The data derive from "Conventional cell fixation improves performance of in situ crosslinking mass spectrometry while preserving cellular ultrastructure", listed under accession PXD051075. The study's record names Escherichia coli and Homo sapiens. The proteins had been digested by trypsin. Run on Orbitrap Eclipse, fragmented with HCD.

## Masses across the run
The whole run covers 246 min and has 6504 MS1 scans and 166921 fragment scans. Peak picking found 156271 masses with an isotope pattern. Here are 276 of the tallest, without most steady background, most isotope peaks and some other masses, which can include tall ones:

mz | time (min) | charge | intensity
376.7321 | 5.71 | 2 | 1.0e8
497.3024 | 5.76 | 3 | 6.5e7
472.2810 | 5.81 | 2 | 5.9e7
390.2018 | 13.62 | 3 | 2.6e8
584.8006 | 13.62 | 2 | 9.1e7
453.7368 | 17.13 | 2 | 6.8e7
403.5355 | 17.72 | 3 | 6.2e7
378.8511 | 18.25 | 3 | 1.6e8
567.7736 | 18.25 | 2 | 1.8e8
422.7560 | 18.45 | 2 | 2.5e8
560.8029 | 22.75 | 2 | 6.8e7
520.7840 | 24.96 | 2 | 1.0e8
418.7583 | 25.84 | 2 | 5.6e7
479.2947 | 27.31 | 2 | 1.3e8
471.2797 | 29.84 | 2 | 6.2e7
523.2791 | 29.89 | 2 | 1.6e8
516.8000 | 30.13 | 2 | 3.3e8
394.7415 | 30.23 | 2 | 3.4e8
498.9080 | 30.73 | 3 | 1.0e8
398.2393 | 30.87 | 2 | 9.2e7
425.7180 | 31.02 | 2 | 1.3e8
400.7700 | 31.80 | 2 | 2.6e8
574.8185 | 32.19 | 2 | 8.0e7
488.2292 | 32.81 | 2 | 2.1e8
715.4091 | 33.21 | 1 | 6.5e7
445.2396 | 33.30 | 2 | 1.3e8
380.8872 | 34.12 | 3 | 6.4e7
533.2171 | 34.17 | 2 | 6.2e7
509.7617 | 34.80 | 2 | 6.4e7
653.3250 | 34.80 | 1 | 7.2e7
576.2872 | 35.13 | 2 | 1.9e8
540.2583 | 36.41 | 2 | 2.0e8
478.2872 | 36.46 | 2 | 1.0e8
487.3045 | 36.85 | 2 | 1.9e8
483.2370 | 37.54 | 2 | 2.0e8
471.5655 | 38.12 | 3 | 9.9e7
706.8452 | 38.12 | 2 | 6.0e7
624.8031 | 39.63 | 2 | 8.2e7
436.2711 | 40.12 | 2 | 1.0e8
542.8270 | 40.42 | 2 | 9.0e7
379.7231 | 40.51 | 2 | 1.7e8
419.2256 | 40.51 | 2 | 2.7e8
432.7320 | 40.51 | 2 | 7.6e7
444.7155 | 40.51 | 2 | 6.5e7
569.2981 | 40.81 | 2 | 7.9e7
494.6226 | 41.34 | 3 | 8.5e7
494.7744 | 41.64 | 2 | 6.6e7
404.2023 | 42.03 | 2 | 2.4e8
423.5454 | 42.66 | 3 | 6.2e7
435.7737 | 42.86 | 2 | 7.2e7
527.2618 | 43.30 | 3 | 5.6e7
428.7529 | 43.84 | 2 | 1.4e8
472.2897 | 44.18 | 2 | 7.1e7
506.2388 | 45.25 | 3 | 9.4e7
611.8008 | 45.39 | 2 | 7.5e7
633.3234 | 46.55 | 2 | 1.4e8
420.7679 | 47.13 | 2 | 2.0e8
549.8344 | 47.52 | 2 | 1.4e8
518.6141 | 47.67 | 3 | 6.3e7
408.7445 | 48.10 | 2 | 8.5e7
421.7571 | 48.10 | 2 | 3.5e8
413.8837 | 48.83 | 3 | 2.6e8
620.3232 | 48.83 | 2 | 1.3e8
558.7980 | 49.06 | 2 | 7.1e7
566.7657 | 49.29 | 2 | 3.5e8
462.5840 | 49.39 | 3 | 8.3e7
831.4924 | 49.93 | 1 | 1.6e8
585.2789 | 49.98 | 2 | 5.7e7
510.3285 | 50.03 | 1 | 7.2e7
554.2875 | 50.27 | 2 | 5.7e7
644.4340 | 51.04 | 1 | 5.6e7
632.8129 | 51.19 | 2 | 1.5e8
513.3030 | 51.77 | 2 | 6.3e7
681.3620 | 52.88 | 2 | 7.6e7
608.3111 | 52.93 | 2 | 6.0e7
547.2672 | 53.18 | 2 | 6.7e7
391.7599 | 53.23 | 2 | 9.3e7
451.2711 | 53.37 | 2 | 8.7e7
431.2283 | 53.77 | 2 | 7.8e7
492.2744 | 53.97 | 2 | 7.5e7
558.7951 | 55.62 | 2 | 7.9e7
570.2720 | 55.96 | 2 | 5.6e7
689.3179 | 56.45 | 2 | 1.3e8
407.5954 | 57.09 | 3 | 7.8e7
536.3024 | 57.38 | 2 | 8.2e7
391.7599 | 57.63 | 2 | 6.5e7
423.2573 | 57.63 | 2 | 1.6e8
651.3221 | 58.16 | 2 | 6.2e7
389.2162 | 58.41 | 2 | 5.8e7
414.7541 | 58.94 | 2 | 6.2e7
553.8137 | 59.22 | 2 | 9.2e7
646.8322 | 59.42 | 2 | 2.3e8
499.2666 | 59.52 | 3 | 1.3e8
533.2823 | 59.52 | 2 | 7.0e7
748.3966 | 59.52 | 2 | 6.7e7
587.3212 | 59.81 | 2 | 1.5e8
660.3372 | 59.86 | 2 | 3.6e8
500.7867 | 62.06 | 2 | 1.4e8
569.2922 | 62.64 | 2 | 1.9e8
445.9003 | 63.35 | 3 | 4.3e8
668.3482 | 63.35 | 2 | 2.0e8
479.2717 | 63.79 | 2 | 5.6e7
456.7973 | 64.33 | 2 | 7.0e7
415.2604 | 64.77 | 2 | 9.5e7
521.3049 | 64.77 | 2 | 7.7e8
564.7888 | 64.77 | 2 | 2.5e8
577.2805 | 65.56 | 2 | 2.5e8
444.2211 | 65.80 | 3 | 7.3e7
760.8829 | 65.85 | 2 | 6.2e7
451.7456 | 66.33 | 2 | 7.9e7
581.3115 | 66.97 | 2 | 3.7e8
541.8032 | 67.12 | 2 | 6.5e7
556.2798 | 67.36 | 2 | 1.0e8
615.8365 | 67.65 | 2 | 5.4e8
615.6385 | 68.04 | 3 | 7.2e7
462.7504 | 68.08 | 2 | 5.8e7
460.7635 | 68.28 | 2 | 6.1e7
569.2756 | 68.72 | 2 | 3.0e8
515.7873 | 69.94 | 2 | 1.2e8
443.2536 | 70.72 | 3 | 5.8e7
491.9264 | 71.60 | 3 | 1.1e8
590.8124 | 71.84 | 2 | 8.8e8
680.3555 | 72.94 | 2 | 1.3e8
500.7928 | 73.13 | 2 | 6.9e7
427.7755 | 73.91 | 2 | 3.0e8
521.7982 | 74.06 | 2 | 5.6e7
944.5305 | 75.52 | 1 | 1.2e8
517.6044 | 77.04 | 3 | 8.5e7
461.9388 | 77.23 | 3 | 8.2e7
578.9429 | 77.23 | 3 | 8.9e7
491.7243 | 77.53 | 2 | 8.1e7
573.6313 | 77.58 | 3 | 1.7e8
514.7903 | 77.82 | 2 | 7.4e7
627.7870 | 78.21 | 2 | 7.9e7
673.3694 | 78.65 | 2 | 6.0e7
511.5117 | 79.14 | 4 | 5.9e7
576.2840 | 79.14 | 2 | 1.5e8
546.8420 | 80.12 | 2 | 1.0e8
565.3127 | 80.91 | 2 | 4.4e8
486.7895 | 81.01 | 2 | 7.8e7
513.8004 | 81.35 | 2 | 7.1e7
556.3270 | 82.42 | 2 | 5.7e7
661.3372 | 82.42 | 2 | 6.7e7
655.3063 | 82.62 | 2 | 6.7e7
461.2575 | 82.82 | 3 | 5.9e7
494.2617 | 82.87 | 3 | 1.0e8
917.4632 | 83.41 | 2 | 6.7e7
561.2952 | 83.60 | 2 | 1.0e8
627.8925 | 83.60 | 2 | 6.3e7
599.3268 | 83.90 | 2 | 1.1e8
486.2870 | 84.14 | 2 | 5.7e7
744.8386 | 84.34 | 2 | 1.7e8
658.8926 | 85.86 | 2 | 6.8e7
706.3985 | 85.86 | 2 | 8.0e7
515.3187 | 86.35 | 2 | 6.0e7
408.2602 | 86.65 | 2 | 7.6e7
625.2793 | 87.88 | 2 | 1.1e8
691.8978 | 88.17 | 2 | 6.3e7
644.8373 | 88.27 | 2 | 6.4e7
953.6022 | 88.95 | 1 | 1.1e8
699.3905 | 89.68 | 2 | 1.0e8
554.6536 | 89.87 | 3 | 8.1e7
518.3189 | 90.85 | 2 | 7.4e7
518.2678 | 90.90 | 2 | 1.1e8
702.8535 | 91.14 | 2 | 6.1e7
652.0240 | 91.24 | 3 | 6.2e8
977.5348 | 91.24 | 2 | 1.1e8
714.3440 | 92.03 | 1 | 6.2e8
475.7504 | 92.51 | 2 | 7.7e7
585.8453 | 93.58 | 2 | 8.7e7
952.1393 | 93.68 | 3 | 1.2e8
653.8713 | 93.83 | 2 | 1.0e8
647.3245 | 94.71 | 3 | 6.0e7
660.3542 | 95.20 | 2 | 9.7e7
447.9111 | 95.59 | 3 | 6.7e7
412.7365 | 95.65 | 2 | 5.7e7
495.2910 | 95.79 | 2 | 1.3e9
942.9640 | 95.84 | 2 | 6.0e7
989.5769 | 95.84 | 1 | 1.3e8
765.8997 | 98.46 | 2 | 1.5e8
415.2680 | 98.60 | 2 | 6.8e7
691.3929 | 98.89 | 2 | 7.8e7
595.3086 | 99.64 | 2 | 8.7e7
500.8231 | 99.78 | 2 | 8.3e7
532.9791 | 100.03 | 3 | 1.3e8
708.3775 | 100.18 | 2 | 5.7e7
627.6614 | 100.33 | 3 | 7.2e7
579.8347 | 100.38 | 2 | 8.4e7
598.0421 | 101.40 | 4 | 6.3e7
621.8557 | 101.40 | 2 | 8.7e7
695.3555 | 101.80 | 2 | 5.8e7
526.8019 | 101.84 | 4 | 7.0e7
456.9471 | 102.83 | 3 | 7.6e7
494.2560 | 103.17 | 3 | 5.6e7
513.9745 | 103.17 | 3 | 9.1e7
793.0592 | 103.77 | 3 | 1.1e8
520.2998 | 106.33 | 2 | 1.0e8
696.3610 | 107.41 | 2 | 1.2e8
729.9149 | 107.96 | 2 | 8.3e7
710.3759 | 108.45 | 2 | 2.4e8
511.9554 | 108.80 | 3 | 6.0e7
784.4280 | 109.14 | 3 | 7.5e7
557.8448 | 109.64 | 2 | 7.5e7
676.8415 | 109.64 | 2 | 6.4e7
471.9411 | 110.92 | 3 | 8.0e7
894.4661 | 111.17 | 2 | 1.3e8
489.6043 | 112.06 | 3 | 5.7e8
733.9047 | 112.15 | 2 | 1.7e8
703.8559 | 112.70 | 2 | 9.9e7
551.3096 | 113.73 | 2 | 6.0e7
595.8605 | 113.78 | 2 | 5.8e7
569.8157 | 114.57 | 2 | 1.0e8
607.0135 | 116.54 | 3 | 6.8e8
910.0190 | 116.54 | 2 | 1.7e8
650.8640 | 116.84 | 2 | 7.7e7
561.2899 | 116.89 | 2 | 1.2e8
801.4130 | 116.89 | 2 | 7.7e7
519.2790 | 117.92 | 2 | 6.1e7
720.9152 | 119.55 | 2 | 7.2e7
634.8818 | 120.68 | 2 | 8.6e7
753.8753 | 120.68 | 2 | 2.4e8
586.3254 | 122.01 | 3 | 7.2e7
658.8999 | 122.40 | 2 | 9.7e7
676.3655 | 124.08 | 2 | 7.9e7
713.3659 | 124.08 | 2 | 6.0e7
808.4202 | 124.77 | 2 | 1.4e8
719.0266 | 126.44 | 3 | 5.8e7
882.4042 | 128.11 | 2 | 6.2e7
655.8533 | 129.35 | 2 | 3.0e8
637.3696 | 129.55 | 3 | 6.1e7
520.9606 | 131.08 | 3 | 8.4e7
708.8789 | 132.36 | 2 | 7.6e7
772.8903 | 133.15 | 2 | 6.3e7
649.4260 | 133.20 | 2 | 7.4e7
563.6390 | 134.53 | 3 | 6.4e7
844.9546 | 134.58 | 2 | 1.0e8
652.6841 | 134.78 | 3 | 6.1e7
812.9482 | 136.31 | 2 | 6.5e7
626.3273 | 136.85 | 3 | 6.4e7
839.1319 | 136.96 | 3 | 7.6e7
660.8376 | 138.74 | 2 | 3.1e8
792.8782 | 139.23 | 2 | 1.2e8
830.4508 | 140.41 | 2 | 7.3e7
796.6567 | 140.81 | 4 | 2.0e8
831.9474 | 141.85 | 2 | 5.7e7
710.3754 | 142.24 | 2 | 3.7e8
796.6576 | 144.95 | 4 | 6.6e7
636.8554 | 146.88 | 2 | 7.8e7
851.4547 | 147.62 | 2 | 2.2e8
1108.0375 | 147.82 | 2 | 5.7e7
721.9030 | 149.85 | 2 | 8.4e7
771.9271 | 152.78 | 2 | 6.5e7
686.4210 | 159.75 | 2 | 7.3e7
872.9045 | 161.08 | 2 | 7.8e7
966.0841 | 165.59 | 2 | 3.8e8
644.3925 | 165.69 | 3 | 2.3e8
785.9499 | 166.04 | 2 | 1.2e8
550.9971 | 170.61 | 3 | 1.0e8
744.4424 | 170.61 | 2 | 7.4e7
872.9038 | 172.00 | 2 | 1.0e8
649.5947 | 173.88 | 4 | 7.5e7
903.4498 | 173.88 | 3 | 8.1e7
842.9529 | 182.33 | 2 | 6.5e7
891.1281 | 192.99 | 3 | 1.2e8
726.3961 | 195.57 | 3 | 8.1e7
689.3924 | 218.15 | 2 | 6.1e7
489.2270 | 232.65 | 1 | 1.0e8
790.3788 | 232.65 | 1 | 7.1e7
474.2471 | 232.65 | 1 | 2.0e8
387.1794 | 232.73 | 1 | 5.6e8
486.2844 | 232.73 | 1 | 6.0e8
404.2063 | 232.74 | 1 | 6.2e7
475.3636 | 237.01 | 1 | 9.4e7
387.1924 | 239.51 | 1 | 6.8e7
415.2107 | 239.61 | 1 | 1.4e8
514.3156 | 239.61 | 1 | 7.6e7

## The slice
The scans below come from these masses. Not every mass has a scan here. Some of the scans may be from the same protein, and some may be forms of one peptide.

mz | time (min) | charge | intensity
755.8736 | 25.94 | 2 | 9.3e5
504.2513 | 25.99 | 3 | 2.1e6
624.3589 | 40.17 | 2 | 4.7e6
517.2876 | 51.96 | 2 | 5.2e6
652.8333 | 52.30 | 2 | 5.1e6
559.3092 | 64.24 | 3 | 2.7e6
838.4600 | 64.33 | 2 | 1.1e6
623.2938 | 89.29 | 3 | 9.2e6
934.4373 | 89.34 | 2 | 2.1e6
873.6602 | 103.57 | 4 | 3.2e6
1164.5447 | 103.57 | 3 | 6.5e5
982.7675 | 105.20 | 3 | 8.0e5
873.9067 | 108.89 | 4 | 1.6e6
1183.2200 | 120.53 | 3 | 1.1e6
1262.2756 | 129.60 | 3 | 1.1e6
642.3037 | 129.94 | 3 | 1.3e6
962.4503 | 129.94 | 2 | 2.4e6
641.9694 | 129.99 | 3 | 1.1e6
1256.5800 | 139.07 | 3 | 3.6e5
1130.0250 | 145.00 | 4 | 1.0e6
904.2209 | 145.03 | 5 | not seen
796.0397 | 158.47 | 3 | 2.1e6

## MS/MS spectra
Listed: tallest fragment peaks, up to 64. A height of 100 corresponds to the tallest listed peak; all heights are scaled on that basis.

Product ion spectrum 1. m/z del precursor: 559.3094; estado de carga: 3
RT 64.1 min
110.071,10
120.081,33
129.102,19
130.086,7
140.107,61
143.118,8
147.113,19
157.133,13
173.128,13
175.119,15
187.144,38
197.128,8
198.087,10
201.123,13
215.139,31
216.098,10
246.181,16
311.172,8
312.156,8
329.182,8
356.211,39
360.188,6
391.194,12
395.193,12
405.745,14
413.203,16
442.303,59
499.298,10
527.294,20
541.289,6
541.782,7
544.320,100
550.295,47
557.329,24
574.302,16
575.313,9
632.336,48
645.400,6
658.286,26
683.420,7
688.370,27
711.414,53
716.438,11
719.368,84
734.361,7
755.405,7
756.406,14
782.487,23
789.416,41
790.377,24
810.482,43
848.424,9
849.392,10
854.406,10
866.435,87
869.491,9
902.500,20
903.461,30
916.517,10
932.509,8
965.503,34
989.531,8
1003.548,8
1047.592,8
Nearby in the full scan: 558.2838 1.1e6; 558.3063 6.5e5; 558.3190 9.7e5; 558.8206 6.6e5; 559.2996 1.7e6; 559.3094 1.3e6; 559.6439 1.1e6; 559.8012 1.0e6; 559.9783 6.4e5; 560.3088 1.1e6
Interpretation: RPSSVK(prop)VFSGK(prop)SER
P(correct): 90%
Annotated peaks: 120.08 F immonium, 175.12 y1, 311.17 int SGK(prop)-H2O, 329.18 int SGK(prop), 356.21 b6 2+, 360.19 y6 2+, 391.19 y3, 405.75 b7 2+, 499.30 a5, 527.29 b5, 575.31 y4, 632.34 y5, 683.42 a6, 711.41 b6, 719.37 y6, 782.49 a7, 810.48 b7, 848.42 y7-H2O, 866.44 y7, 965.50 y8

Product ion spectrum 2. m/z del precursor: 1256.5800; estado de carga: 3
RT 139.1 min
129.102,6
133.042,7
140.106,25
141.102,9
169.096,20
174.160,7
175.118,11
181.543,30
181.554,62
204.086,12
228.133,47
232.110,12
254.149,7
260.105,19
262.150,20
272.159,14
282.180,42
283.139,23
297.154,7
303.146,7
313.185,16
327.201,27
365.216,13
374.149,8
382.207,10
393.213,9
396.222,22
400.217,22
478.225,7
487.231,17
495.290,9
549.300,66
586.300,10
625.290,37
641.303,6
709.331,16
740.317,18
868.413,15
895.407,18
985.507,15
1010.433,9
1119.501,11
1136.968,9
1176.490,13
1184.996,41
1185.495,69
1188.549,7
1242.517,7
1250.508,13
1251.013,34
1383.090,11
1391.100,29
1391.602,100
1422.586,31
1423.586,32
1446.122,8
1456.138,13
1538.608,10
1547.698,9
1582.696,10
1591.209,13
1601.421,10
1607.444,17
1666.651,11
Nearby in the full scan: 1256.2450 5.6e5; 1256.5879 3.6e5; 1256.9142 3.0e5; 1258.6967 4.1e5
Interpretation: LNVC(cam)VSK(prop)QPAIMPGQSYGLEDGSC(cam)SYKDFSESR isolated at M+2
P(correct): 35%
Next best: something unlisted, probability 65%
Annotated peaks: 133.04 C(cam) immonium, 175.12 y1, 228.13 b2, 262.15 y2, 282.18 int PAI, 283.14 int PGQ, 297.15 int QPA, 327.20 b3, 374.15 int NVC(cam), 382.21 int SK(prop)Q-H2O, 400.22 int SK(prop)Q, 478.23 y4, 487.23 b4, 586.30 b5, 625.29 y5, 740.32 y6, 868.41 y7, 985.51 b8, 1176.49 y21-NH3 2+, 1185.00 y21 2+, 1185.50 y21 2+ iso1, 1250.51 y22 2+, 1251.01 y22 2+ iso1, 1391.10 y25 2+, 1391.60 y25 2+ iso1, 1422.59 y12, 1423.59 y12 iso1, 1446.12 y26-H2O 2+, 1666.65 y14

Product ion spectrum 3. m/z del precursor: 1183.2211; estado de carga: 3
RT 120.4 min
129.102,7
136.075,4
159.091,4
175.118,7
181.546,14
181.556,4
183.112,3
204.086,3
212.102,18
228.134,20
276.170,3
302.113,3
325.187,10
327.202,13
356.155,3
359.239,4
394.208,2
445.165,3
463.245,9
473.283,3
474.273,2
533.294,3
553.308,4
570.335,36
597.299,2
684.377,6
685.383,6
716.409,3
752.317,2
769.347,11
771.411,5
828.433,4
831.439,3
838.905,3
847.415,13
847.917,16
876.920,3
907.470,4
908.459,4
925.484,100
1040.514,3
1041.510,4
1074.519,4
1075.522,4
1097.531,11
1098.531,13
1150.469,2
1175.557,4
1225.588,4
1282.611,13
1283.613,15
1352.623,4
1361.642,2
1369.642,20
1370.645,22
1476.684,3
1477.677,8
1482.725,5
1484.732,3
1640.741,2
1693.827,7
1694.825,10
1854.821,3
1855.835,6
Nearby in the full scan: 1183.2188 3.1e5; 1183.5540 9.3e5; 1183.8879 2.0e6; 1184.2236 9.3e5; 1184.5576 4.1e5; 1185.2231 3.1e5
Interpretation: LNVFKNDQDTWDYTNPNLSGQGDPGSNPNK(prop)R
P(correct): 90%
Annotated peaks: 136.08 Y immonium, 159.09 W immonium, 175.12 y1, 212.10 int NP, 228.13 b2, 276.17 int FK, 302.11 int WD, 325.19 int PNL, 327.20 b3, 356.16 int PGSN, 359.24 y2, 463.25 y8 2+, 473.28 y3, 474.27 b4, 553.31 y4-NH3, 570.34 y4, 597.30 int PNLSGQ, 684.38 y5, 716.41 b6, 771.41 y6, 828.43 y7, 831.44 b7, 838.91 y16-NH3 2+, 847.42 y16 2+, 847.92 y16 2+ iso1, 907.47 y8-H2O, 908.46 y8-NH3, 925.48 y8, 1040.51 y9, 1074.52 b9, 1075.52 b9 iso1, 1097.53 y10, 1098.53 y10 iso1, 1175.56 b10, 1225.59 y11, 1282.61 y12, 1283.61 y12 iso1, 1352.62 y13-NH3, 1361.64 b11, 1369.64 y13, 1370.65 y13 iso1, 1476.68 b12, 1482.73 y14, 1693.83 y16, 1694.83 y16 iso1, 1854.82 b15

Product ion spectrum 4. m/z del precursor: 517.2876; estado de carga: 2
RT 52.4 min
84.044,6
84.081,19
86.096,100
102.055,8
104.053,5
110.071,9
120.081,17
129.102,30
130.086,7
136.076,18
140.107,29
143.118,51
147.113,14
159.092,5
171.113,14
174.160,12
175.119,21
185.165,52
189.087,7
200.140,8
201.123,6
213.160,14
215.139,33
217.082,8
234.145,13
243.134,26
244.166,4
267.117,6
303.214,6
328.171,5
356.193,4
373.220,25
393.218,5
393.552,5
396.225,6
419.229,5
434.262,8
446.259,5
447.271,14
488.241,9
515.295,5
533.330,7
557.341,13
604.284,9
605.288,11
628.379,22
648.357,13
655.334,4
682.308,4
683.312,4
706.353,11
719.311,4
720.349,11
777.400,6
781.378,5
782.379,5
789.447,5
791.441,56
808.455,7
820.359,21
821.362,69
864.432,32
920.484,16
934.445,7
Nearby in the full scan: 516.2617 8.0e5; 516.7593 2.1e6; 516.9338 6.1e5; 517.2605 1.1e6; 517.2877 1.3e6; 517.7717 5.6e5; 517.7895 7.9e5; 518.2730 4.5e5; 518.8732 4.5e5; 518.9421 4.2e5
Interpretation: IEYAK(prop)PTR
P(correct): 90%
Annotated peaks: 84.04 E-H2O immonium, 86.10 L/I immonium, 102.06 E immonium, 136.08 Y immonium, 175.12 y1, 215.14 a2, 243.13 b2, 356.19 y3-NH3, 373.22 y3, 396.23 y6 2+, 419.23 int YAK(prop), 557.34 y4, 628.38 y5, 791.44 y6, 920.48 y7

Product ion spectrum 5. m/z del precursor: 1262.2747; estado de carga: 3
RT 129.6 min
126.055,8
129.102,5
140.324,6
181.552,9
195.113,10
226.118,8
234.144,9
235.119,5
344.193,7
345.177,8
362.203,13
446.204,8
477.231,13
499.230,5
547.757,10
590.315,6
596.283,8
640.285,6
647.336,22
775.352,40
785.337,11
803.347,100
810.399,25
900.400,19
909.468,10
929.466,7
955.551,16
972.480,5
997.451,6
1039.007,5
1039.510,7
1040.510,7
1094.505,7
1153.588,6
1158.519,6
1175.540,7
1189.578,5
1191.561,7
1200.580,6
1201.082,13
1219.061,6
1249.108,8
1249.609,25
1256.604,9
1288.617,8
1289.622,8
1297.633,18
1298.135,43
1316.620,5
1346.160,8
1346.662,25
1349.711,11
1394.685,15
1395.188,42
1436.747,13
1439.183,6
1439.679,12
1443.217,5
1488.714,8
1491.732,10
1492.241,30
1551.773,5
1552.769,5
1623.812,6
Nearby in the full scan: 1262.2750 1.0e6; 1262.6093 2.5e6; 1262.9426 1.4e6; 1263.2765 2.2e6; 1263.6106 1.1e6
Interpretation: YGPQYGHPPPPPPPPEYGPHADSPVLMVYGLDQSK
P(correct): 99%
Annotated peaks: 129.10 y1-H2O, 195.11 int PP, 226.12 int PQ, 234.14 y2, 235.12 int HP, 344.19 y3-H2O, 345.18 y3-NH3, 362.20 y3, 446.20 b4, 477.23 y4, 499.23 b9 2+, 547.76 b10 2+, 590.32 y5, 596.28 b11 2+, 647.34 y6, 775.35 a7, 785.34 b7-H2O, 803.35 b7, 810.40 y7, 900.40 b8, 909.47 y8, 997.45 b9, 1039.01 y19 2+, 1039.51 y19 2+ iso1, 1040.51 y9, 1094.51 b10, 1153.59 y10, 1191.56 b11, 1200.58 y22 2+, 1201.08 y22 2+ iso1, 1249.11 y23 2+, 1256.60 p-NH3 3+, 1288.62 b12, 1289.62 b12 iso1, 1297.63 y24 2+, 1298.14 y24 2+ iso1, 1316.62 b25 2+, 1346.16 y25 2+, 1349.71 y12, 1394.69 y26 2+, 1395.19 y26 2+ iso1, 1436.75 y13, 1443.22 y27 2+, 1491.73 y28 2+, 1492.24 y28 2+ iso1, 1551.77 y14, 1552.77 y14 iso1

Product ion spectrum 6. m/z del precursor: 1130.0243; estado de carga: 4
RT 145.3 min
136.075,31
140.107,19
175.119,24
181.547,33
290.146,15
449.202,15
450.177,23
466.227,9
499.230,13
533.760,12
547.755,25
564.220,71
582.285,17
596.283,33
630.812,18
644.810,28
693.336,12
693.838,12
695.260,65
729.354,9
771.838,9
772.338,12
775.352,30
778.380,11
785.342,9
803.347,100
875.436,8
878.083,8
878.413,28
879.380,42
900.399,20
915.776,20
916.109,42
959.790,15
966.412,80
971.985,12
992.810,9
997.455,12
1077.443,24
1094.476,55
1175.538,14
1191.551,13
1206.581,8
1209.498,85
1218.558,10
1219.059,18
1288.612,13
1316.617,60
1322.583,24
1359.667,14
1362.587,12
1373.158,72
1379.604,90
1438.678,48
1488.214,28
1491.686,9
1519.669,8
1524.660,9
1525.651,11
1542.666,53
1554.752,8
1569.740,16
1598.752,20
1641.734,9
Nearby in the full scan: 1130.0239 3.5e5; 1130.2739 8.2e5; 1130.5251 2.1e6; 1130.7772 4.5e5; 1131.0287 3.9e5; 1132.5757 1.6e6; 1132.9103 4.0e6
Against scan 5, this peptide measures about 732.27 Da heavier. Recurring here: that scan's b8, b9, b9 2+, b10 2+, b11, b11 2+, b12 and b25 2+. Moved by the same mass: scan 5's y2 to 966.41 (y7 here), y3 to 1094.48 (y8 here), y4 to 1209.50 (y9 here), y5 to 1322.58 (y10 here), y6 to 1379.60 (y11 here).
Interpretation: YGPQYGHPPPPPPPPEYGPHADSPVLMVYGLDQSK(prop)MNC(cam)DR
P(correct): 90%
Annotated peaks: 136.08 Y immonium, 175.12 y1, 290.15 y2, 449.20 int YGLD, 450.18 y3, 499.23 b9 2+, 547.76 b10 2+, 564.22 y4, 596.28 b11 2+, 644.81 b12 2+, 693.34 b13 2+, 693.84 b13 2+ iso1, 695.26 y5, 771.84 y12 2+, 772.34 y12 2+ iso1, 775.35 a7, 785.34 b7-H2O, 803.35 b7, 878.08 b25 3+, 879.38 y6, 900.40 b8, 915.78 b26 3+, 916.11 b26 3+ iso1, 966.41 y7, 997.46 b9, 1077.44 y8-NH3, 1094.48 y8, 1191.55 b11, 1209.50 y9, 1218.56 b23 2+, 1219.06 b23 2+ iso1, 1288.61 b12, 1316.62 b25 2+, 1322.58 y10, 1362.59 y11-NH3, 1373.16 b26 2+, 1379.60 y11, 1438.68 b27 2+, 1488.21 b28 2+, 1524.66 y12-H2O, 1525.65 y12-NH3, 1542.67 y12, 1569.74 b29 2+, 1641.73 y13

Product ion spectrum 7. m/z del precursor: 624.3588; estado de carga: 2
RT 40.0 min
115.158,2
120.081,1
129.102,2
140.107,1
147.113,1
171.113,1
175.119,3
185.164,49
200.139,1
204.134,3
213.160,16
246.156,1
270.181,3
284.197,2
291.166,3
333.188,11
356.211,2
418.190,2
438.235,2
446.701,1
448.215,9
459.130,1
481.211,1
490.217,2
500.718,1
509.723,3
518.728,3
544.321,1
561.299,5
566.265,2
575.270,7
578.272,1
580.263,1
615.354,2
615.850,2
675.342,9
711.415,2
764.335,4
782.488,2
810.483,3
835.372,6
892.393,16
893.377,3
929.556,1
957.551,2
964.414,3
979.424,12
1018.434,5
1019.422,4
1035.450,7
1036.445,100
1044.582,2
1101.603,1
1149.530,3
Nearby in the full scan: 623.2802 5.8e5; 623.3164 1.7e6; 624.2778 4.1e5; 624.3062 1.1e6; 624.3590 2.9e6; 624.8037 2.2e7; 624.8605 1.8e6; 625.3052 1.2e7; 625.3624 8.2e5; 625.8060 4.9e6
Interpretation: RPSSVK(prop)VFSGK
P(correct): 40%
Next best: something unlisted, probability 60%
Annotated peaks: 120.08 F immonium, 129.10 y1-H2O, 147.11 y1, 204.13 y2, 291.17 y3, 356.21 b6 2+, 438.24 y4, 615.35 p-H2O 2+, 615.85 p-NH3 2+, 711.42 b6, 782.49 a7, 810.48 b7, 929.56 a8, 957.55 b8, 1044.58 b9, 1101.60 b10

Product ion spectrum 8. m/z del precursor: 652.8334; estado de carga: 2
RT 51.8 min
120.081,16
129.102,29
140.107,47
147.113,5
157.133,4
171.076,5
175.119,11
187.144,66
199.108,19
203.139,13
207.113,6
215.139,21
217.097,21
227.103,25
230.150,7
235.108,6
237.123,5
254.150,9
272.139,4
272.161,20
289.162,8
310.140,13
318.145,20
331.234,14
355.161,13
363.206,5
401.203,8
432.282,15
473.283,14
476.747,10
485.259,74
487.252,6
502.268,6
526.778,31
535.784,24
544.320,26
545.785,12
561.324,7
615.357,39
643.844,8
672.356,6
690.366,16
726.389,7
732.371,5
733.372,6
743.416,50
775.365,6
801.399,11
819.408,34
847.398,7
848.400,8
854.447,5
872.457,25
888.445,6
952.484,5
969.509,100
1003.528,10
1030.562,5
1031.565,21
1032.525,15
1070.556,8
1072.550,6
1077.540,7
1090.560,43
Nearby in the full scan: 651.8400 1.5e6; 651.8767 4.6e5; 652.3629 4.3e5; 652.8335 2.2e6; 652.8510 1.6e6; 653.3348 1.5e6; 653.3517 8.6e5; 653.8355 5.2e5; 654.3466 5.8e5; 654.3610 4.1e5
Interpretation: FSTPEQAAK(prop)NR
P(correct): 90%
Annotated peaks: 120.08 F immonium, 175.12 y1, 199.11 int TP, 207.11 a2, 217.10 b2-H2O, 227.10 int PE, 235.11 b2, 272.14 y2-NH3, 289.16 y2, 318.15 b3-H2O, 355.16 int PEQ, 473.28 y3, 476.75 y8-NH3 2+, 485.26 y8 2+, 526.78 y9-H2O 2+, 535.78 y9 2+, 544.32 y4, 615.36 y5, 726.39 y6-NH3, 743.42 y6, 854.45 y7-H2O, 872.46 y7, 952.48 y8-NH3, 969.51 y8, 1070.56 y9

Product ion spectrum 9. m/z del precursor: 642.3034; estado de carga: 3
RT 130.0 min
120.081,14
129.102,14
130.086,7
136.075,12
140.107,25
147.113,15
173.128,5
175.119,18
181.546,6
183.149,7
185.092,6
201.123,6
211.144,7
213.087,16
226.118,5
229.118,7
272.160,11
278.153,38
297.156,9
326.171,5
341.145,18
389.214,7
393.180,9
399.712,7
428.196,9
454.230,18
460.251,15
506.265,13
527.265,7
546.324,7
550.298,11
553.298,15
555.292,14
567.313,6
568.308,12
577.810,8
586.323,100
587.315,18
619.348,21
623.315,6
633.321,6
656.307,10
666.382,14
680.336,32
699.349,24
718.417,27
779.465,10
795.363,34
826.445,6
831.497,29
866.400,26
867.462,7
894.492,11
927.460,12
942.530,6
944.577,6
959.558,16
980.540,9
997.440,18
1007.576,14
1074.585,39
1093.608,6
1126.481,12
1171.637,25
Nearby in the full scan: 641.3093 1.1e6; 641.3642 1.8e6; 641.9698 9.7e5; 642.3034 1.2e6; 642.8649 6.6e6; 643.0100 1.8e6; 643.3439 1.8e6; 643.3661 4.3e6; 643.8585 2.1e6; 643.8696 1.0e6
Interpretation: SK(prop)PGAAMVEMADGYAVDR isolated at M+1
P(correct): 90%
Annotated peaks: 136.08 Y immonium, 175.12 y1, 226.12 int PGA, 272.16 b2, 297.16 int PGAA, 389.21 y3, 399.71 b8 2+, 428.20 int PGAAM, 460.25 y4, 527.27 int PGAAMV, 550.30 b6-H2O, 568.31 b6, 623.32 y5, 680.34 y6, 699.35 b7, 795.36 y7, 866.40 y8, 927.46 b9, 997.44 y9, 1126.48 y10

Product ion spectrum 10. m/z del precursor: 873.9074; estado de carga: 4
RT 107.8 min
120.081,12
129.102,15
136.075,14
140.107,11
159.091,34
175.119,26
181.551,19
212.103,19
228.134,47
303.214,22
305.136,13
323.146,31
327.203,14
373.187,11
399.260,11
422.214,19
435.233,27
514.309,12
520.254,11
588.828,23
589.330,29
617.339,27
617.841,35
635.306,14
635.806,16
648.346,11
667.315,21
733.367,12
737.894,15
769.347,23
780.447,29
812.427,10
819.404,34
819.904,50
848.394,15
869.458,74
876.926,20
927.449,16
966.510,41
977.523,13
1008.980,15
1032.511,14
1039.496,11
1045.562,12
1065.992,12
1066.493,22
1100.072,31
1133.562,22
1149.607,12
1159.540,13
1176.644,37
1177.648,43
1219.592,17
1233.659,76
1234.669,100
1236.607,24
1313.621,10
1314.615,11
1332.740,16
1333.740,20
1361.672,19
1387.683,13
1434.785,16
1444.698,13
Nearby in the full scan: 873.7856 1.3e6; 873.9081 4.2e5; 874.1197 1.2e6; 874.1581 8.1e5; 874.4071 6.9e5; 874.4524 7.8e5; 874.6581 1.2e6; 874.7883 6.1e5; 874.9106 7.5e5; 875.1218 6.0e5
Interpretation: LNVFKNDQDTWDYTNPN(deam)LSGQGDPGSNPNKR
P(correct): 45%
Next best: LNVFKNDQDTWDYTN(deam)PNLSGQGDPGSNPNKR, probability 35%; something unlisted, probability 20%
The doubt is over which residue is modified.
Annotated peaks, taking the likeliest candidate: 120.08 F immonium, 136.08 Y immonium, 159.09 W immonium, 175.12 y1, 228.13 b2, 303.21 y2, 327.20 b3, 435.23 y8 2+, 514.31 y4, 819.90 y16 2+, 869.46 y8, 876.93 y17 2+, 927.45 y18 2+, 1008.98 y19 2+, 1066.49 y20 2+, 1159.54 y21 2+, 1313.62 y13, 1314.62 y13 iso1

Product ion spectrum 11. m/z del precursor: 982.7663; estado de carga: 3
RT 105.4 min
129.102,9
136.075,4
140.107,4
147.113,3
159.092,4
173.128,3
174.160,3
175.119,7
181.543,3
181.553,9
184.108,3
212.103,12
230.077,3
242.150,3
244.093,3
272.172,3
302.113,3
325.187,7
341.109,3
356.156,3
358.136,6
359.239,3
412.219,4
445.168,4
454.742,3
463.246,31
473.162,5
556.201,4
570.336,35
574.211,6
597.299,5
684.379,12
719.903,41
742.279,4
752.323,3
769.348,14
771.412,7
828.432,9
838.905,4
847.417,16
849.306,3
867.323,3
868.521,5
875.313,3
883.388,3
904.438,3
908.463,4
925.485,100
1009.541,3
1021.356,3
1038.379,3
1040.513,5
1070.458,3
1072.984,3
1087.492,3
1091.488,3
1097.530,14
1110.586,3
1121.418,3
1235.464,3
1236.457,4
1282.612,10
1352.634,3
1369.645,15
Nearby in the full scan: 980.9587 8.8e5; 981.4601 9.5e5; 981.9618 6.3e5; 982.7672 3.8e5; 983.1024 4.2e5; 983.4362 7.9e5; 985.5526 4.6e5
Compared with scan 3, the neutral mass is about 601.36 Da lighter. Recurring here: that scan's y7, y8, y8 2+, y9, y10, y12, y13 and y16 2+. Shifted by that mass: scan 3's b7 to 230.08 (b2 here), b9 to 473.16 (b4 here), b12 to 875.31 (b7 here).
Interpretation: NDQDTWDYTNPNLSGQGDPGSNPNK(prop)R
P(correct): 90%
Annotated peaks: 136.08 Y immonium, 159.09 W immonium, 175.12 y1, 184.11 int NP-CO, 212.10 int NP, 230.08 b2, 244.09 int DQ, 302.11 int WD, 325.19 int PNL, 341.11 b3-NH3, 356.16 int PGSN, 358.14 b3, 359.24 y2, 412.22 int PNLS, 445.17 a4, 463.25 y8 2+, 473.16 b4, 556.20 b5-H2O, 570.34 y4, 574.21 b5, 597.30 int PNLSGQ, 684.38 y5, 742.28 b6-H2O, 771.41 y6, 828.43 y7, 838.91 y16-NH3 2+, 847.42 y16 2+, 875.31 b7, 904.44 y17 2+, 908.46 y8-NH3, 925.49 y8, 1021.36 b8-NH3, 1038.38 b8, 1040.51 y9, 1097.53 y10, 1121.42 b9-H2O, 1235.46 b10-H2O, 1236.46 b10-H2O iso1, 1282.61 y12, 1369.65 y13

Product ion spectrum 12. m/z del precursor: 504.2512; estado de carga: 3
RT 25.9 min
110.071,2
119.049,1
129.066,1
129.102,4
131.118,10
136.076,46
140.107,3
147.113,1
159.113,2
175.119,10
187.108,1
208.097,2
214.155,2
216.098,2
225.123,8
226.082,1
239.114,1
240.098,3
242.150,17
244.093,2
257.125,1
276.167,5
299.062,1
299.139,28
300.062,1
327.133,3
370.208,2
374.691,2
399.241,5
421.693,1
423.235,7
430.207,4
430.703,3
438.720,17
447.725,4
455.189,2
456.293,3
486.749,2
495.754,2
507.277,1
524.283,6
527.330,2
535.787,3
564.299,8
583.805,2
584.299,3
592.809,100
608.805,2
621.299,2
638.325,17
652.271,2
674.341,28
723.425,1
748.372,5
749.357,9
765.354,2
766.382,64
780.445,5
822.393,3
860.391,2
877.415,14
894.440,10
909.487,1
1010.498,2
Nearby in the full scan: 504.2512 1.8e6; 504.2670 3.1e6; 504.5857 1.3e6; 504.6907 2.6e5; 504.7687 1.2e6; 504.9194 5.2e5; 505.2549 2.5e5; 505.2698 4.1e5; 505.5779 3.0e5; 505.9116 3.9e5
Interpretation: YYGGGSEGGRAPK(prop)R
P(correct): 90%
Annotated peaks: 136.08 Y immonium, 175.12 y1, 226.08 int EGG-H2O, 244.09 int EGG, 299.14 a2, 327.13 b2, 399.24 y7 2+, 456.29 y3, 507.28 y9 2+, 527.33 y4, 535.79 y10 2+, 564.30 y11 2+, 583.81 y12-H2O 2+, 584.30 y12-NH3 2+, 592.81 y12 2+, 674.34 y13 2+, 723.43 y6-NH3, 780.45 y7-NH3, 909.49 y8-NH3

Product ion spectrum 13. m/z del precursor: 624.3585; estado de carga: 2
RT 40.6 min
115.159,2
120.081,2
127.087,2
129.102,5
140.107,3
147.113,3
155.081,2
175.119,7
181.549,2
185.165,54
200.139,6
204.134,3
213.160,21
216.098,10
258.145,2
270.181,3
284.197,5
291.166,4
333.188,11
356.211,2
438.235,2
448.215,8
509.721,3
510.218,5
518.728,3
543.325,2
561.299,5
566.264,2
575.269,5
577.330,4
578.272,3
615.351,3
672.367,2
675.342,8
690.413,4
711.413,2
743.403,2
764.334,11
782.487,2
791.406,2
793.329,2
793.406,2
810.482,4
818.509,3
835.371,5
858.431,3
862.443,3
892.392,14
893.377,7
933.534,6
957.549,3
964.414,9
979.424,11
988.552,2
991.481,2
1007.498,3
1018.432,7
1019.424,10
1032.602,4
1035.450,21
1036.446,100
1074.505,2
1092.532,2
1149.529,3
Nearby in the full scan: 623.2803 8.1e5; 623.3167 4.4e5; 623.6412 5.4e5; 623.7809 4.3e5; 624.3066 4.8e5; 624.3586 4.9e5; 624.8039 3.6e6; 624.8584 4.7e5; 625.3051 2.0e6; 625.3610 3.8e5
Interpretation: RPSSVK(prop)VFSGK
P(correct): 35%
Next best: something unlisted, probability 65%
Annotated peaks: 120.08 F immonium, 129.10 y1-H2O, 147.11 y1, 204.13 y2, 291.17 y3, 356.21 b6 2+, 438.24 y4, 615.35 p-H2O 2+, 711.41 b6, 782.49 a7, 810.48 b7, 957.55 b8

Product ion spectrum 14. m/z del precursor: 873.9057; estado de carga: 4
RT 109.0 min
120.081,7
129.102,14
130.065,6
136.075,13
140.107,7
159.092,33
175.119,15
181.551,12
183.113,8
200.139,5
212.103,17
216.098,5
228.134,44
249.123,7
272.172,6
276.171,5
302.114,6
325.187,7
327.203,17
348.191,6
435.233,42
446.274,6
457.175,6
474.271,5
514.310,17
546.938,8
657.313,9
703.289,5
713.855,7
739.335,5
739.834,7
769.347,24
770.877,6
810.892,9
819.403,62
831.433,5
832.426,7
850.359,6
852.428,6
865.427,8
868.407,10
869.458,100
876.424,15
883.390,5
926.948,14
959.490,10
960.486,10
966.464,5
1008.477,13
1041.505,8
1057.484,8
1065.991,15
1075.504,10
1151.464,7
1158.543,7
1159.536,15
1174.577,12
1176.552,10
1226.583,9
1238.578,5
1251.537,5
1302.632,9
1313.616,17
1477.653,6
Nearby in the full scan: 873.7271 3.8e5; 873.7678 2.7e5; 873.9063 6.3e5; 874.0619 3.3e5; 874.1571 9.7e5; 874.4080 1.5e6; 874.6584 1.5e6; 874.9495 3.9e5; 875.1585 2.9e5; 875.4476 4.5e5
Against scan 3, this peptide measures about 55.05 Da lighter. Recurring here: that scan's b2, b3, b4 and y1.
Interpretation: LNVFKN(deam)DQDTWDYTNPNLSGQGDPGSNPNKR
P(correct): 75%
Next best: LNVFKNDQ(deam)DTWDYTNPNLSGQGDPGSNPNKR, probability 15%
The doubt is over which residue is modified.
Annotated peaks, taking the likeliest candidate: 120.08 F immonium, 136.08 Y immonium, 159.09 W immonium, 175.12 y1, 200.14 a2, 212.10 int NP, 216.10 int TN, 228.13 b2, 276.17 int FK, 302.11 int WD, 325.19 int PNL, 327.20 b3, 435.23 y8 2+, 446.27 a4, 474.27 b4, 514.31 y4, 657.31 y13 2+, 713.86 y14 2+, 739.34 b12 2+, 739.83 b12 2+ iso1, 770.88 y15 2+, 810.89 y16-NH3 2+, 819.40 y16 2+, 832.43 b7, 852.43 y8-NH3, 869.46 y8, 876.42 y17 2+, 926.95 y18 2+, 960.49 b8, 1008.48 y19 2+, 1041.51 y10, 1065.99 y20 2+, 1075.50 b9, 1158.54 b10-H2O, 1159.54 b10-NH3, 1176.55 b10, 1226.58 y12, 1313.62 y13, 1477.65 b12

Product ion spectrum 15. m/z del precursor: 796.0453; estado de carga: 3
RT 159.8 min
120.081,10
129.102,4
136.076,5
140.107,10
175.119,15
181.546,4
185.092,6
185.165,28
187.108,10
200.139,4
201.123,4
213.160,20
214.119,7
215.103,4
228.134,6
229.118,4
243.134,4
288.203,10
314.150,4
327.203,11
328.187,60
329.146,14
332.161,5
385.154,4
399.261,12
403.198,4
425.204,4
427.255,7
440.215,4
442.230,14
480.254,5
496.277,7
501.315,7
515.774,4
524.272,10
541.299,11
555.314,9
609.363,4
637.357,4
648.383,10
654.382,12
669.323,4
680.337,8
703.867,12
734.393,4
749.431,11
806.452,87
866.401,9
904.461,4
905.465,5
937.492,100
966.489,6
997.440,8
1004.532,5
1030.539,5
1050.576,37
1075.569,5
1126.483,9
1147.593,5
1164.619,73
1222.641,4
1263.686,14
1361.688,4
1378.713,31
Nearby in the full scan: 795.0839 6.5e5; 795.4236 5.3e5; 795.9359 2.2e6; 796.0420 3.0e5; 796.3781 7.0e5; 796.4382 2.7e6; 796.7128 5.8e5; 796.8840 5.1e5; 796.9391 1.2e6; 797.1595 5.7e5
Interpretation: FMK(prop)SK(prop)PGAAMVEMADGYAVDR
P(correct): 30%
Next best: something unlisted, probability 70%
Annotated peaks: 120.08 F immonium, 136.08 Y immonium, 175.12 y1, 332.16 y6-NH3 2+, 480.25 b8 2+, 515.77 b9 2+, 680.34 y6, 734.39 b5, 866.40 y8, 997.44 y9, 1030.54 b9, 1126.48 y10

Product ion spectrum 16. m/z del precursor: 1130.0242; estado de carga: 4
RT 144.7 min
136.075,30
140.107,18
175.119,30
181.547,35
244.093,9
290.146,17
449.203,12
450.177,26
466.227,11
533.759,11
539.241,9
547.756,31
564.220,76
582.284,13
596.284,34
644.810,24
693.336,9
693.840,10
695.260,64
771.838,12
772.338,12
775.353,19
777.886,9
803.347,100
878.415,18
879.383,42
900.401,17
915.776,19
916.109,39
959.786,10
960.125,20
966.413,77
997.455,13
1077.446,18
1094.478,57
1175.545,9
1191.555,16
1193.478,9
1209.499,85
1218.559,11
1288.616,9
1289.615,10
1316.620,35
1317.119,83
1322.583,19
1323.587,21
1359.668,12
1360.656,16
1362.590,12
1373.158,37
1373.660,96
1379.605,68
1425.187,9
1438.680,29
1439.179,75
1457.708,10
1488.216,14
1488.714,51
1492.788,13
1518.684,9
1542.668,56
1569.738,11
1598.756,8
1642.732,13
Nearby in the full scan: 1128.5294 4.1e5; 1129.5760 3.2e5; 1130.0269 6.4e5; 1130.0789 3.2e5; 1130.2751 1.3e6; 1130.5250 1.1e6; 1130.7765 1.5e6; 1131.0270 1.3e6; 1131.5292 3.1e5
The same precursor as scan 6. Recurring here: that scan's y6, y7, y8, y9, y10, y11, y12 and y12 2+.
Interpretation: YGPQYGHPPPPPPPPEYGPHADSPVLMVYGLDQSK(prop)MNC(cam)DR
P(correct): 90%
Annotated peaks: 136.08 Y immonium, 175.12 y1, 244.09 int DQ, 290.15 y2, 449.20 int YGLD, 450.18 y3, 539.24 b10-NH3 2+, 547.76 b10 2+, 564.22 y4, 596.28 b11 2+, 644.81 b12 2+, 693.34 b13 2+, 693.84 b13 2+ iso1, 695.26 y5, 771.84 y12 2+, 772.34 y12 2+ iso1, 775.35 a7, 803.35 b7, 879.38 y6, 900.40 b8, 915.78 b26 3+, 916.11 b26 3+ iso1, 966.41 y7, 997.46 b9, 1077.45 y8-NH3, 1094.48 y8, 1191.56 b11, 1209.50 y9, 1218.56 b23 2+, 1288.62 b12, 1289.62 b12 iso1, 1316.62 b25 2+, 1317.12 b25 2+ iso1, 1322.58 y10, 1323.59 y10 iso1, 1362.59 y11-NH3, 1373.16 b26 2+, 1373.66 b26 2+ iso1, 1379.61 y11, 1438.68 b27 2+, 1439.18 b27 2+ iso1, 1488.22 b28 2+, 1542.67 y12, 1569.74 b29 2+

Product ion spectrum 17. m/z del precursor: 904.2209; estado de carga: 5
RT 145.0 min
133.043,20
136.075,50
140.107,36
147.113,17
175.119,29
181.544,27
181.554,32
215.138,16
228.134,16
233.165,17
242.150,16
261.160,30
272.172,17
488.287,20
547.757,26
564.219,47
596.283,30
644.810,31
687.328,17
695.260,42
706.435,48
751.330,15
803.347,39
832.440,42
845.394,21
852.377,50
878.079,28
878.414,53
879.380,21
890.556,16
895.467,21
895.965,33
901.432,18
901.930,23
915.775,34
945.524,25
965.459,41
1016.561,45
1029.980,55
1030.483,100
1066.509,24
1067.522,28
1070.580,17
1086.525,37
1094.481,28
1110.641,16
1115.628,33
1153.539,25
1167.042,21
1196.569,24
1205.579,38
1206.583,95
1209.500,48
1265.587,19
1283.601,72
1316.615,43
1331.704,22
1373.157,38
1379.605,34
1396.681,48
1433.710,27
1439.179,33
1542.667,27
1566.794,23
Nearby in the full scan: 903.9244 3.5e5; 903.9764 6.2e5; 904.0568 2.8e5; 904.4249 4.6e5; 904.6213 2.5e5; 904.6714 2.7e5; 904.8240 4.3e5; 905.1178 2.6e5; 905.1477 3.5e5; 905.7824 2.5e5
Interpretation: YGPQYGHPPPPPPPPEYGPHADSPVLMVYGLDQSK(prop)MNC(cam)DR
P(correct): 40%
Next best: something unlisted, probability 60%
Annotated peaks: 133.04 C(cam) immonium, 136.08 Y immonium, 175.12 y1, 547.76 b10 2+, 564.22 y4, 596.28 b11 2+, 644.81 b12 2+, 695.26 y5, 803.35 b7, 878.08 b25 3+, 878.41 b25 3+ iso1, 879.38 y6, 915.78 b26 3+, 1094.48 y8, 1209.50 y9, 1316.62 b25 2+, 1373.16 b26 2+, 1379.61 y11, 1542.67 y12

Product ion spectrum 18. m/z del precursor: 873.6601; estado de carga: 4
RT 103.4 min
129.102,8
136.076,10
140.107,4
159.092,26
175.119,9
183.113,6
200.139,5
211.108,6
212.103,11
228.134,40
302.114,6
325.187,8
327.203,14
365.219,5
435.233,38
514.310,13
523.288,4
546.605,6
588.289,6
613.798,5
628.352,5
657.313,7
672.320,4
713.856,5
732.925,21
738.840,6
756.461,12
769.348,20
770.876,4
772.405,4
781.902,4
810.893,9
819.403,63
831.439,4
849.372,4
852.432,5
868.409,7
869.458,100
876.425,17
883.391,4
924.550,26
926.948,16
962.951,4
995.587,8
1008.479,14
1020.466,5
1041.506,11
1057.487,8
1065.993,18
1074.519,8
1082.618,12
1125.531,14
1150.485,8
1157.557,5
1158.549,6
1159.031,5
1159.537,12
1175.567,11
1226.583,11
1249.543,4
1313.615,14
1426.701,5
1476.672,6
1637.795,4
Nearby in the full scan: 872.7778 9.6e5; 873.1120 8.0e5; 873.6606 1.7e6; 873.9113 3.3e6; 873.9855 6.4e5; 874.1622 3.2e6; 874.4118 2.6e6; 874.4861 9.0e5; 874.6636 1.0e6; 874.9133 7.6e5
Compared with scan 3, this peptide measures about 56.03 Da lighter. Shared peaks include scan 3's b2, b3, b7, b9, b10, b12 and y1. Shifted by that mass, divided by the ion's charge: that scan's y4 to 514.31, y5 to 628.35, y7 to 772.41, y8 to 869.46, y8 2+ to 435.23.
Interpretation: LNVFKNDQDTWDYTNPNLSGQGDPGSNPNKR
P(correct): 99%
Annotated peaks: 136.08 Y immonium, 159.09 W immonium, 175.12 y1, 200.14 a2, 211.11 b2-NH3, 212.10 int NP, 228.13 b2, 302.11 int WD, 325.19 int PNL, 327.20 b3, 435.23 y8 2+, 514.31 y4, 546.61 y16 3+, 588.29 b10 2+, 613.80 y12 2+, 628.35 y5, 657.31 y13 2+, 672.32 b11-H2O 2+, 713.86 y14 2+, 738.84 b12 2+, 770.88 y15 2+, 772.41 y7, 810.89 y16-NH3 2+, 819.40 y16 2+, 831.44 b7, 852.43 y8-NH3, 869.46 y8, 876.43 y17 2+, 926.95 y18 2+, 1008.48 y19 2+, 1041.51 y10, 1057.49 b9-NH3, 1065.99 y20 2+, 1074.52 b9, 1157.56 b10-H2O, 1158.55 b10-NH3, 1159.03 y21 2+, 1159.54 y21 2+ iso1, 1175.57 b10, 1226.58 y12, 1313.62 y13, 1426.70 y14, 1476.67 b12, 1637.80 y16

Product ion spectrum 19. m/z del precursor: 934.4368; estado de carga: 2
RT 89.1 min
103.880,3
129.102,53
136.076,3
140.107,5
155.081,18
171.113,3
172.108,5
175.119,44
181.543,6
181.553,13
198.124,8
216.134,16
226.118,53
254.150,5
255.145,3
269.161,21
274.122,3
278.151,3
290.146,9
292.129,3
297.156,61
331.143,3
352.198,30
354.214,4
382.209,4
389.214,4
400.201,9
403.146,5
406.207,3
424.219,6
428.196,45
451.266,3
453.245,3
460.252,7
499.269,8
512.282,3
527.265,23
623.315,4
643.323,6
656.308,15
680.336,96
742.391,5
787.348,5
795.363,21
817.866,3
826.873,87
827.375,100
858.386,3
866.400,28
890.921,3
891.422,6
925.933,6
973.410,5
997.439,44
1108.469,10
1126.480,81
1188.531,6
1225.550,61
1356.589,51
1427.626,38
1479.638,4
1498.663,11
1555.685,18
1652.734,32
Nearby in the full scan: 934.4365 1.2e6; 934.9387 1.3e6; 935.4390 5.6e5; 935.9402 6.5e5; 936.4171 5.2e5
Interpretation: SKPGAAMVEMADGYAVDR
P(correct): 99%
Annotated peaks: 136.08 Y immonium, 155.08 int PG, 171.11 int AV, 175.12 y1, 198.12 b2-H2O, 216.13 b2, 226.12 int PGA, 274.12 int AAM, 290.15 y2, 292.13 int GYA, 297.16 int PGAA, 331.14 int GAAM, 352.20 b4-H2O, 354.21 int KPGA, 389.21 y3, 424.22 b5-NH3, 428.20 int PGAAM, 460.25 y4, 512.28 b6, 527.27 int PGAAMV, 623.32 y5, 643.32 b7, 680.34 y6, 742.39 b8, 795.36 y7, 817.87 y16-H2O 2+, 826.87 y16 2+, 827.38 y16 2+ iso1, 866.40 y8, 890.92 y17 2+, 891.42 y17 2+ iso1, 997.44 y9, 1108.47 y10-H2O, 1126.48 y10, 1188.53 b12, 1225.55 y11, 1356.59 y12, 1427.63 y13, 1498.66 y14, 1555.69 y15, 1652.73 y16

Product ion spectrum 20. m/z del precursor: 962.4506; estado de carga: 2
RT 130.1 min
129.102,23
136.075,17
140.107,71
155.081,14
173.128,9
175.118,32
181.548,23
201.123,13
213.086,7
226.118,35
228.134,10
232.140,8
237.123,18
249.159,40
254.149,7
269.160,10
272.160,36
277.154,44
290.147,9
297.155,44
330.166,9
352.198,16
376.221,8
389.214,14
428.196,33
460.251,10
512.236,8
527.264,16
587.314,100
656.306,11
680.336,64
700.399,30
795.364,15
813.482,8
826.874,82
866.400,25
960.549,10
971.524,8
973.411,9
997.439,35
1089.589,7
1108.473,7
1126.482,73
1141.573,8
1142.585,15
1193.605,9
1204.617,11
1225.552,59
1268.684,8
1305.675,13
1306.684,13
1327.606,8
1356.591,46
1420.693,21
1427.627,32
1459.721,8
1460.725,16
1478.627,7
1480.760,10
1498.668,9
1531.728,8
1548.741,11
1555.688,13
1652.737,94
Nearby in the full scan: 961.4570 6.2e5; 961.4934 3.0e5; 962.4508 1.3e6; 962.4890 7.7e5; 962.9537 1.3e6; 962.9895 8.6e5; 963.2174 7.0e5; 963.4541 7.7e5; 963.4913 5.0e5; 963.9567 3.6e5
Against scan 19, the neutral mass is about 56.03 Da heavier. Shared peaks include scan 19's y10, y11, y12, y13, y14, y15, y16 and y16 2+. Moved by the same mass: scan 19's b2 to 272.16.
Interpretation: SK(prop)PGAAMVEMADGYAVDR
P(correct): 90%
Annotated peaks: 136.08 Y immonium, 155.08 int PG, 175.12 y1, 226.12 int PGA, 254.15 b2-H2O, 272.16 b2, 290.15 y2, 297.16 int PGAA, 389.21 y3, 428.20 int PGAAM, 460.25 y4, 527.26 int PGAAMV, 680.34 y6, 795.36 y7, 826.87 y16 2+, 866.40 y8, 997.44 y9, 1108.47 y10-H2O, 1126.48 y10, 1225.55 y11, 1356.59 y12, 1427.63 y13, 1498.67 y14, 1555.69 y15, 1652.74 y16

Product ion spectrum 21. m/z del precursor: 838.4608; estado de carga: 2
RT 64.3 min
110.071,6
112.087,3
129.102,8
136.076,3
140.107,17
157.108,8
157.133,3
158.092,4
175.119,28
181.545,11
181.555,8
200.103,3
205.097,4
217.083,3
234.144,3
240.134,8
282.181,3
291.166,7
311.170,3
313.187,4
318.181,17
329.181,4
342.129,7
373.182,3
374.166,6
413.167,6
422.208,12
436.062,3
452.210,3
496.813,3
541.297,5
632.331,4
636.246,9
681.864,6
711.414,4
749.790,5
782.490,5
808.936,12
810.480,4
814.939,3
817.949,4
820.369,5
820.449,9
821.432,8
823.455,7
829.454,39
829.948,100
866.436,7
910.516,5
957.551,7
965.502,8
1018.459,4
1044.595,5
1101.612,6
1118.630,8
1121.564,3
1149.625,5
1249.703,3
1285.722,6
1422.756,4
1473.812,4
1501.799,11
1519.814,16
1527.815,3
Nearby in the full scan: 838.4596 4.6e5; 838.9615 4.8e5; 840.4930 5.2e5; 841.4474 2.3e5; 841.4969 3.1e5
Same neutral mass as scan 1, in a different charge state and at about the same time. Shared peaks include that scan's b6, b7, y1, y5, y7 and y8.
Interpretation: RPSSVK(prop)VFSGK(prop)SER
P(correct): 90%
Annotated peaks: 112.09 R-NH3 immonium, 157.11 y1-H2O, 158.09 y1-NH3, 175.12 y1, 217.08 int SE, 311.17 int SGK(prop)-H2O, 329.18 int SGK(prop), 373.18 y3-H2O, 374.17 y3-NH3, 632.33 y5, 711.41 b6, 782.49 a7, 810.48 b7, 829.45 p-H2O 2+, 829.95 p-NH3 2+, 866.44 y7, 957.55 b8, 965.50 y8, 1101.61 b10, 1149.63 y9, 1285.72 b11, 1422.76 y12, 1473.81 a13, 1501.80 b13, 1519.81 y13

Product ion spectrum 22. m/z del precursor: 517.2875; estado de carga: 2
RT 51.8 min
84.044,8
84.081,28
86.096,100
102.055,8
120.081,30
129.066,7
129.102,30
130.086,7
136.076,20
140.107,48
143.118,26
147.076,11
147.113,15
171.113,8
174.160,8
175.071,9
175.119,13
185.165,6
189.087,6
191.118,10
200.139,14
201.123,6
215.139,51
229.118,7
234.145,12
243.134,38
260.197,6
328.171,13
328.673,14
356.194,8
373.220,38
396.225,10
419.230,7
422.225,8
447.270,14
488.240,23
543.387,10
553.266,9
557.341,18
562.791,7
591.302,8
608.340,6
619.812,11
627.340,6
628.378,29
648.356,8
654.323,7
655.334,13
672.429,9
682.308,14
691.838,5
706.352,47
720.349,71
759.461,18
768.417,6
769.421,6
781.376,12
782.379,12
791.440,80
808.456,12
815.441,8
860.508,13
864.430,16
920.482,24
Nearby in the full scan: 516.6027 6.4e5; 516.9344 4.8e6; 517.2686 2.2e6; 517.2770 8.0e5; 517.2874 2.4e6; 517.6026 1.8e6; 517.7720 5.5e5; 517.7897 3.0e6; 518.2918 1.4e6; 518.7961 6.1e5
Same precursor as scan 4. Shared peaks include scan 4's b2, y1, y3, y4, y5, y6, y6 2+ and y7.
Interpretation: IEYAK(prop)PTR
P(correct): 90%
Annotated peaks: 84.04 E-H2O immonium, 86.10 L/I immonium, 102.06 E immonium, 136.08 Y immonium, 175.12 y1, 215.14 a2, 243.13 b2, 356.19 y3-NH3, 373.22 y3, 396.23 y6 2+, 419.23 int YAK(prop), 557.34 y4, 628.38 y5, 791.44 y6, 920.48 y7

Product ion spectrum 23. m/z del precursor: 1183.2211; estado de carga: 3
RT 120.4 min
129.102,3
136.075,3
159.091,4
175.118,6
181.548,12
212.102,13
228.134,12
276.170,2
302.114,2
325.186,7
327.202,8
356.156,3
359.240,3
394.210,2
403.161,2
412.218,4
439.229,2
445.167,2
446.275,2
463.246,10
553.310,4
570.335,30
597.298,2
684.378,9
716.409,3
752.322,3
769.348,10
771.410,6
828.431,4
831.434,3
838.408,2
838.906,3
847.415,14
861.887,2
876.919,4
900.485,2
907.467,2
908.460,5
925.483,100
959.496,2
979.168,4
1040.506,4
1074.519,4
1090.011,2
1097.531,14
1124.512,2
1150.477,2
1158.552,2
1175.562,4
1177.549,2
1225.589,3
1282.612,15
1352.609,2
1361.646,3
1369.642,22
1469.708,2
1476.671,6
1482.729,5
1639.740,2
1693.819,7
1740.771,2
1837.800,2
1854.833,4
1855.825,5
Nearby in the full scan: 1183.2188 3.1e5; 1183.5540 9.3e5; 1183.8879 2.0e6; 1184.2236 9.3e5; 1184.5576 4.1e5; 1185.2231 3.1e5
The same precursor as scan 3 and at about the same time. The peaks in common include scan 3's y9, y10, y11, y12, y13, y14, y16 and y16 2+.
Interpretation: LNVFKNDQDTWDYTNPNLSGQGDPGSNPNK(prop)R
P(correct): 90%
Annotated peaks: 136.08 Y immonium, 159.09 W immonium, 175.12 y1, 212.10 int NP, 228.13 b2, 276.17 int FK, 302.11 int WD, 325.19 int PNL, 327.20 b3, 356.16 int PGSN, 359.24 y2, 403.16 int DTW, 412.22 int PNLS, 439.23 int NPNL, 463.25 y8 2+, 553.31 y4-NH3, 570.34 y4, 597.30 int PNLSGQ, 684.38 y5, 716.41 b6, 771.41 y6, 828.43 y7, 831.43 b7, 838.41 y16-H2O 2+, 838.91 y16-NH3 2+, 847.42 y16 2+, 861.89 b14-H2O 2+, 907.47 y8-H2O, 908.46 y8-NH3, 925.48 y8, 959.50 b8, 1040.51 y9, 1074.52 b9, 1090.01 b18 2+, 1097.53 y10, 1124.51 b19-H2O 2+, 1175.56 b10, 1177.55 p-NH3 3+, 1225.59 y11, 1282.61 y12, 1352.61 y13-NH3, 1361.65 b11, 1369.64 y13, 1476.67 b12, 1482.73 y14, 1639.74 b13, 1693.82 y16, 1740.77 b14, 1837.80 b15-NH3, 1854.83 b15, 1855.83 b15 iso1

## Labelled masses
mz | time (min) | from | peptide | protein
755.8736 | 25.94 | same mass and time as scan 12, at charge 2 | YYGGGSEGGRAPK(prop)R | HNRNPL
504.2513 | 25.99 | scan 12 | YYGGGSEGGRAPK(prop)R | HNRNPL
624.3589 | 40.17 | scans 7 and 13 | RPSSVK(prop)VFSGK (only a guess) | HNRNPL, if the peptide is right
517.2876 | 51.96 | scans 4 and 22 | IEYAK(prop)PTR | HNRNPL
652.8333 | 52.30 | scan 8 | FSTPEQAAK(prop)NR | HNRNPL
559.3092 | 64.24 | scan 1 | RPSSVK(prop)VFSGK(prop)SER | HNRNPL
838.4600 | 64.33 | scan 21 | RPSSVK(prop)VFSGK(prop)SER | HNRNPL
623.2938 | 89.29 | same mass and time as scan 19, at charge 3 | SKPGAAMVEMADGYAVDR | HNRNPL
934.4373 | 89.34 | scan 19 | SKPGAAMVEMADGYAVDR | HNRNPL
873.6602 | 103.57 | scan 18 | LNVFKNDQDTWDYTNPNLSGQGDPGSNPNKR | HNRNPL
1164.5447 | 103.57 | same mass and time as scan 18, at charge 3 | LNVFKNDQDTWDYTNPNLSGQGDPGSNPNKR | HNRNPL
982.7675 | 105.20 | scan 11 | NDQDTWDYTNPNLSGQGDPGSNPNK(prop)R | HNRNPL
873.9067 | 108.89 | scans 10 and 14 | LNVFKN(deam)DQDTWDYTNPNLSGQGDPGSNPNKR (site uncertain) | HNRNPL
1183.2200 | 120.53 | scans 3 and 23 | LNVFKNDQDTWDYTNPNLSGQGDPGSNPNK(prop)R | HNRNPL
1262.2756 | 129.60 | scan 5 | YGPQYGHPPPPPPPPEYGPHADSPVLMVYGLDQSK | HNRNPL
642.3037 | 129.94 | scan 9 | SK(prop)PGAAMVEMADGYAVDR isolated at M+1 | HNRNPL
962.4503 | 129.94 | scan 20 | SK(prop)PGAAMVEMADGYAVDR | HNRNPL
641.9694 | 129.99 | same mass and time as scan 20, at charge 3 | SK(prop)PGAAMVEMADGYAVDR | HNRNPL
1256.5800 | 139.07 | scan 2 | LNVC(cam)VSK(prop)QPAIMPGQSYGLEDGSC(cam)SYKDFSESR isolated at M+2 (only a guess) | HNRNPL, if the peptide is right
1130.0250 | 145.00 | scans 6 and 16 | YGPQYGHPPPPPPPPEYGPHADSPVLMVYGLDQSK(prop)MNC(cam)DR | HNRNPL
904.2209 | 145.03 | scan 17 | YGPQYGHPPPPPPPPEYGPHADSPVLMVYGLDQSK(prop)MNC(cam)DR (only a guess) | HNRNPL, if the peptide is right
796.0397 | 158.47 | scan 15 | FMK(prop)SK(prop)PGAAMVEMADGYAVDR (only a guess) | HNRNPL, if the peptide is right

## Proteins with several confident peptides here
- Scans 1, 3, 4, 5, 6, 8, 9, 10, 11, 12, 14, 16, 18, 19, 20, 21, 22 and 23: 9 peptides of Heterogeneous nuclear ribonucleoprotein L (HNRNPL, P14866). These scans cover residues 47-60, 265-303, 359-398, 417-434, 485-495 and 528-541 of its 589 residues. Scans 2, 7, 13, 15 and 17 may belong here too.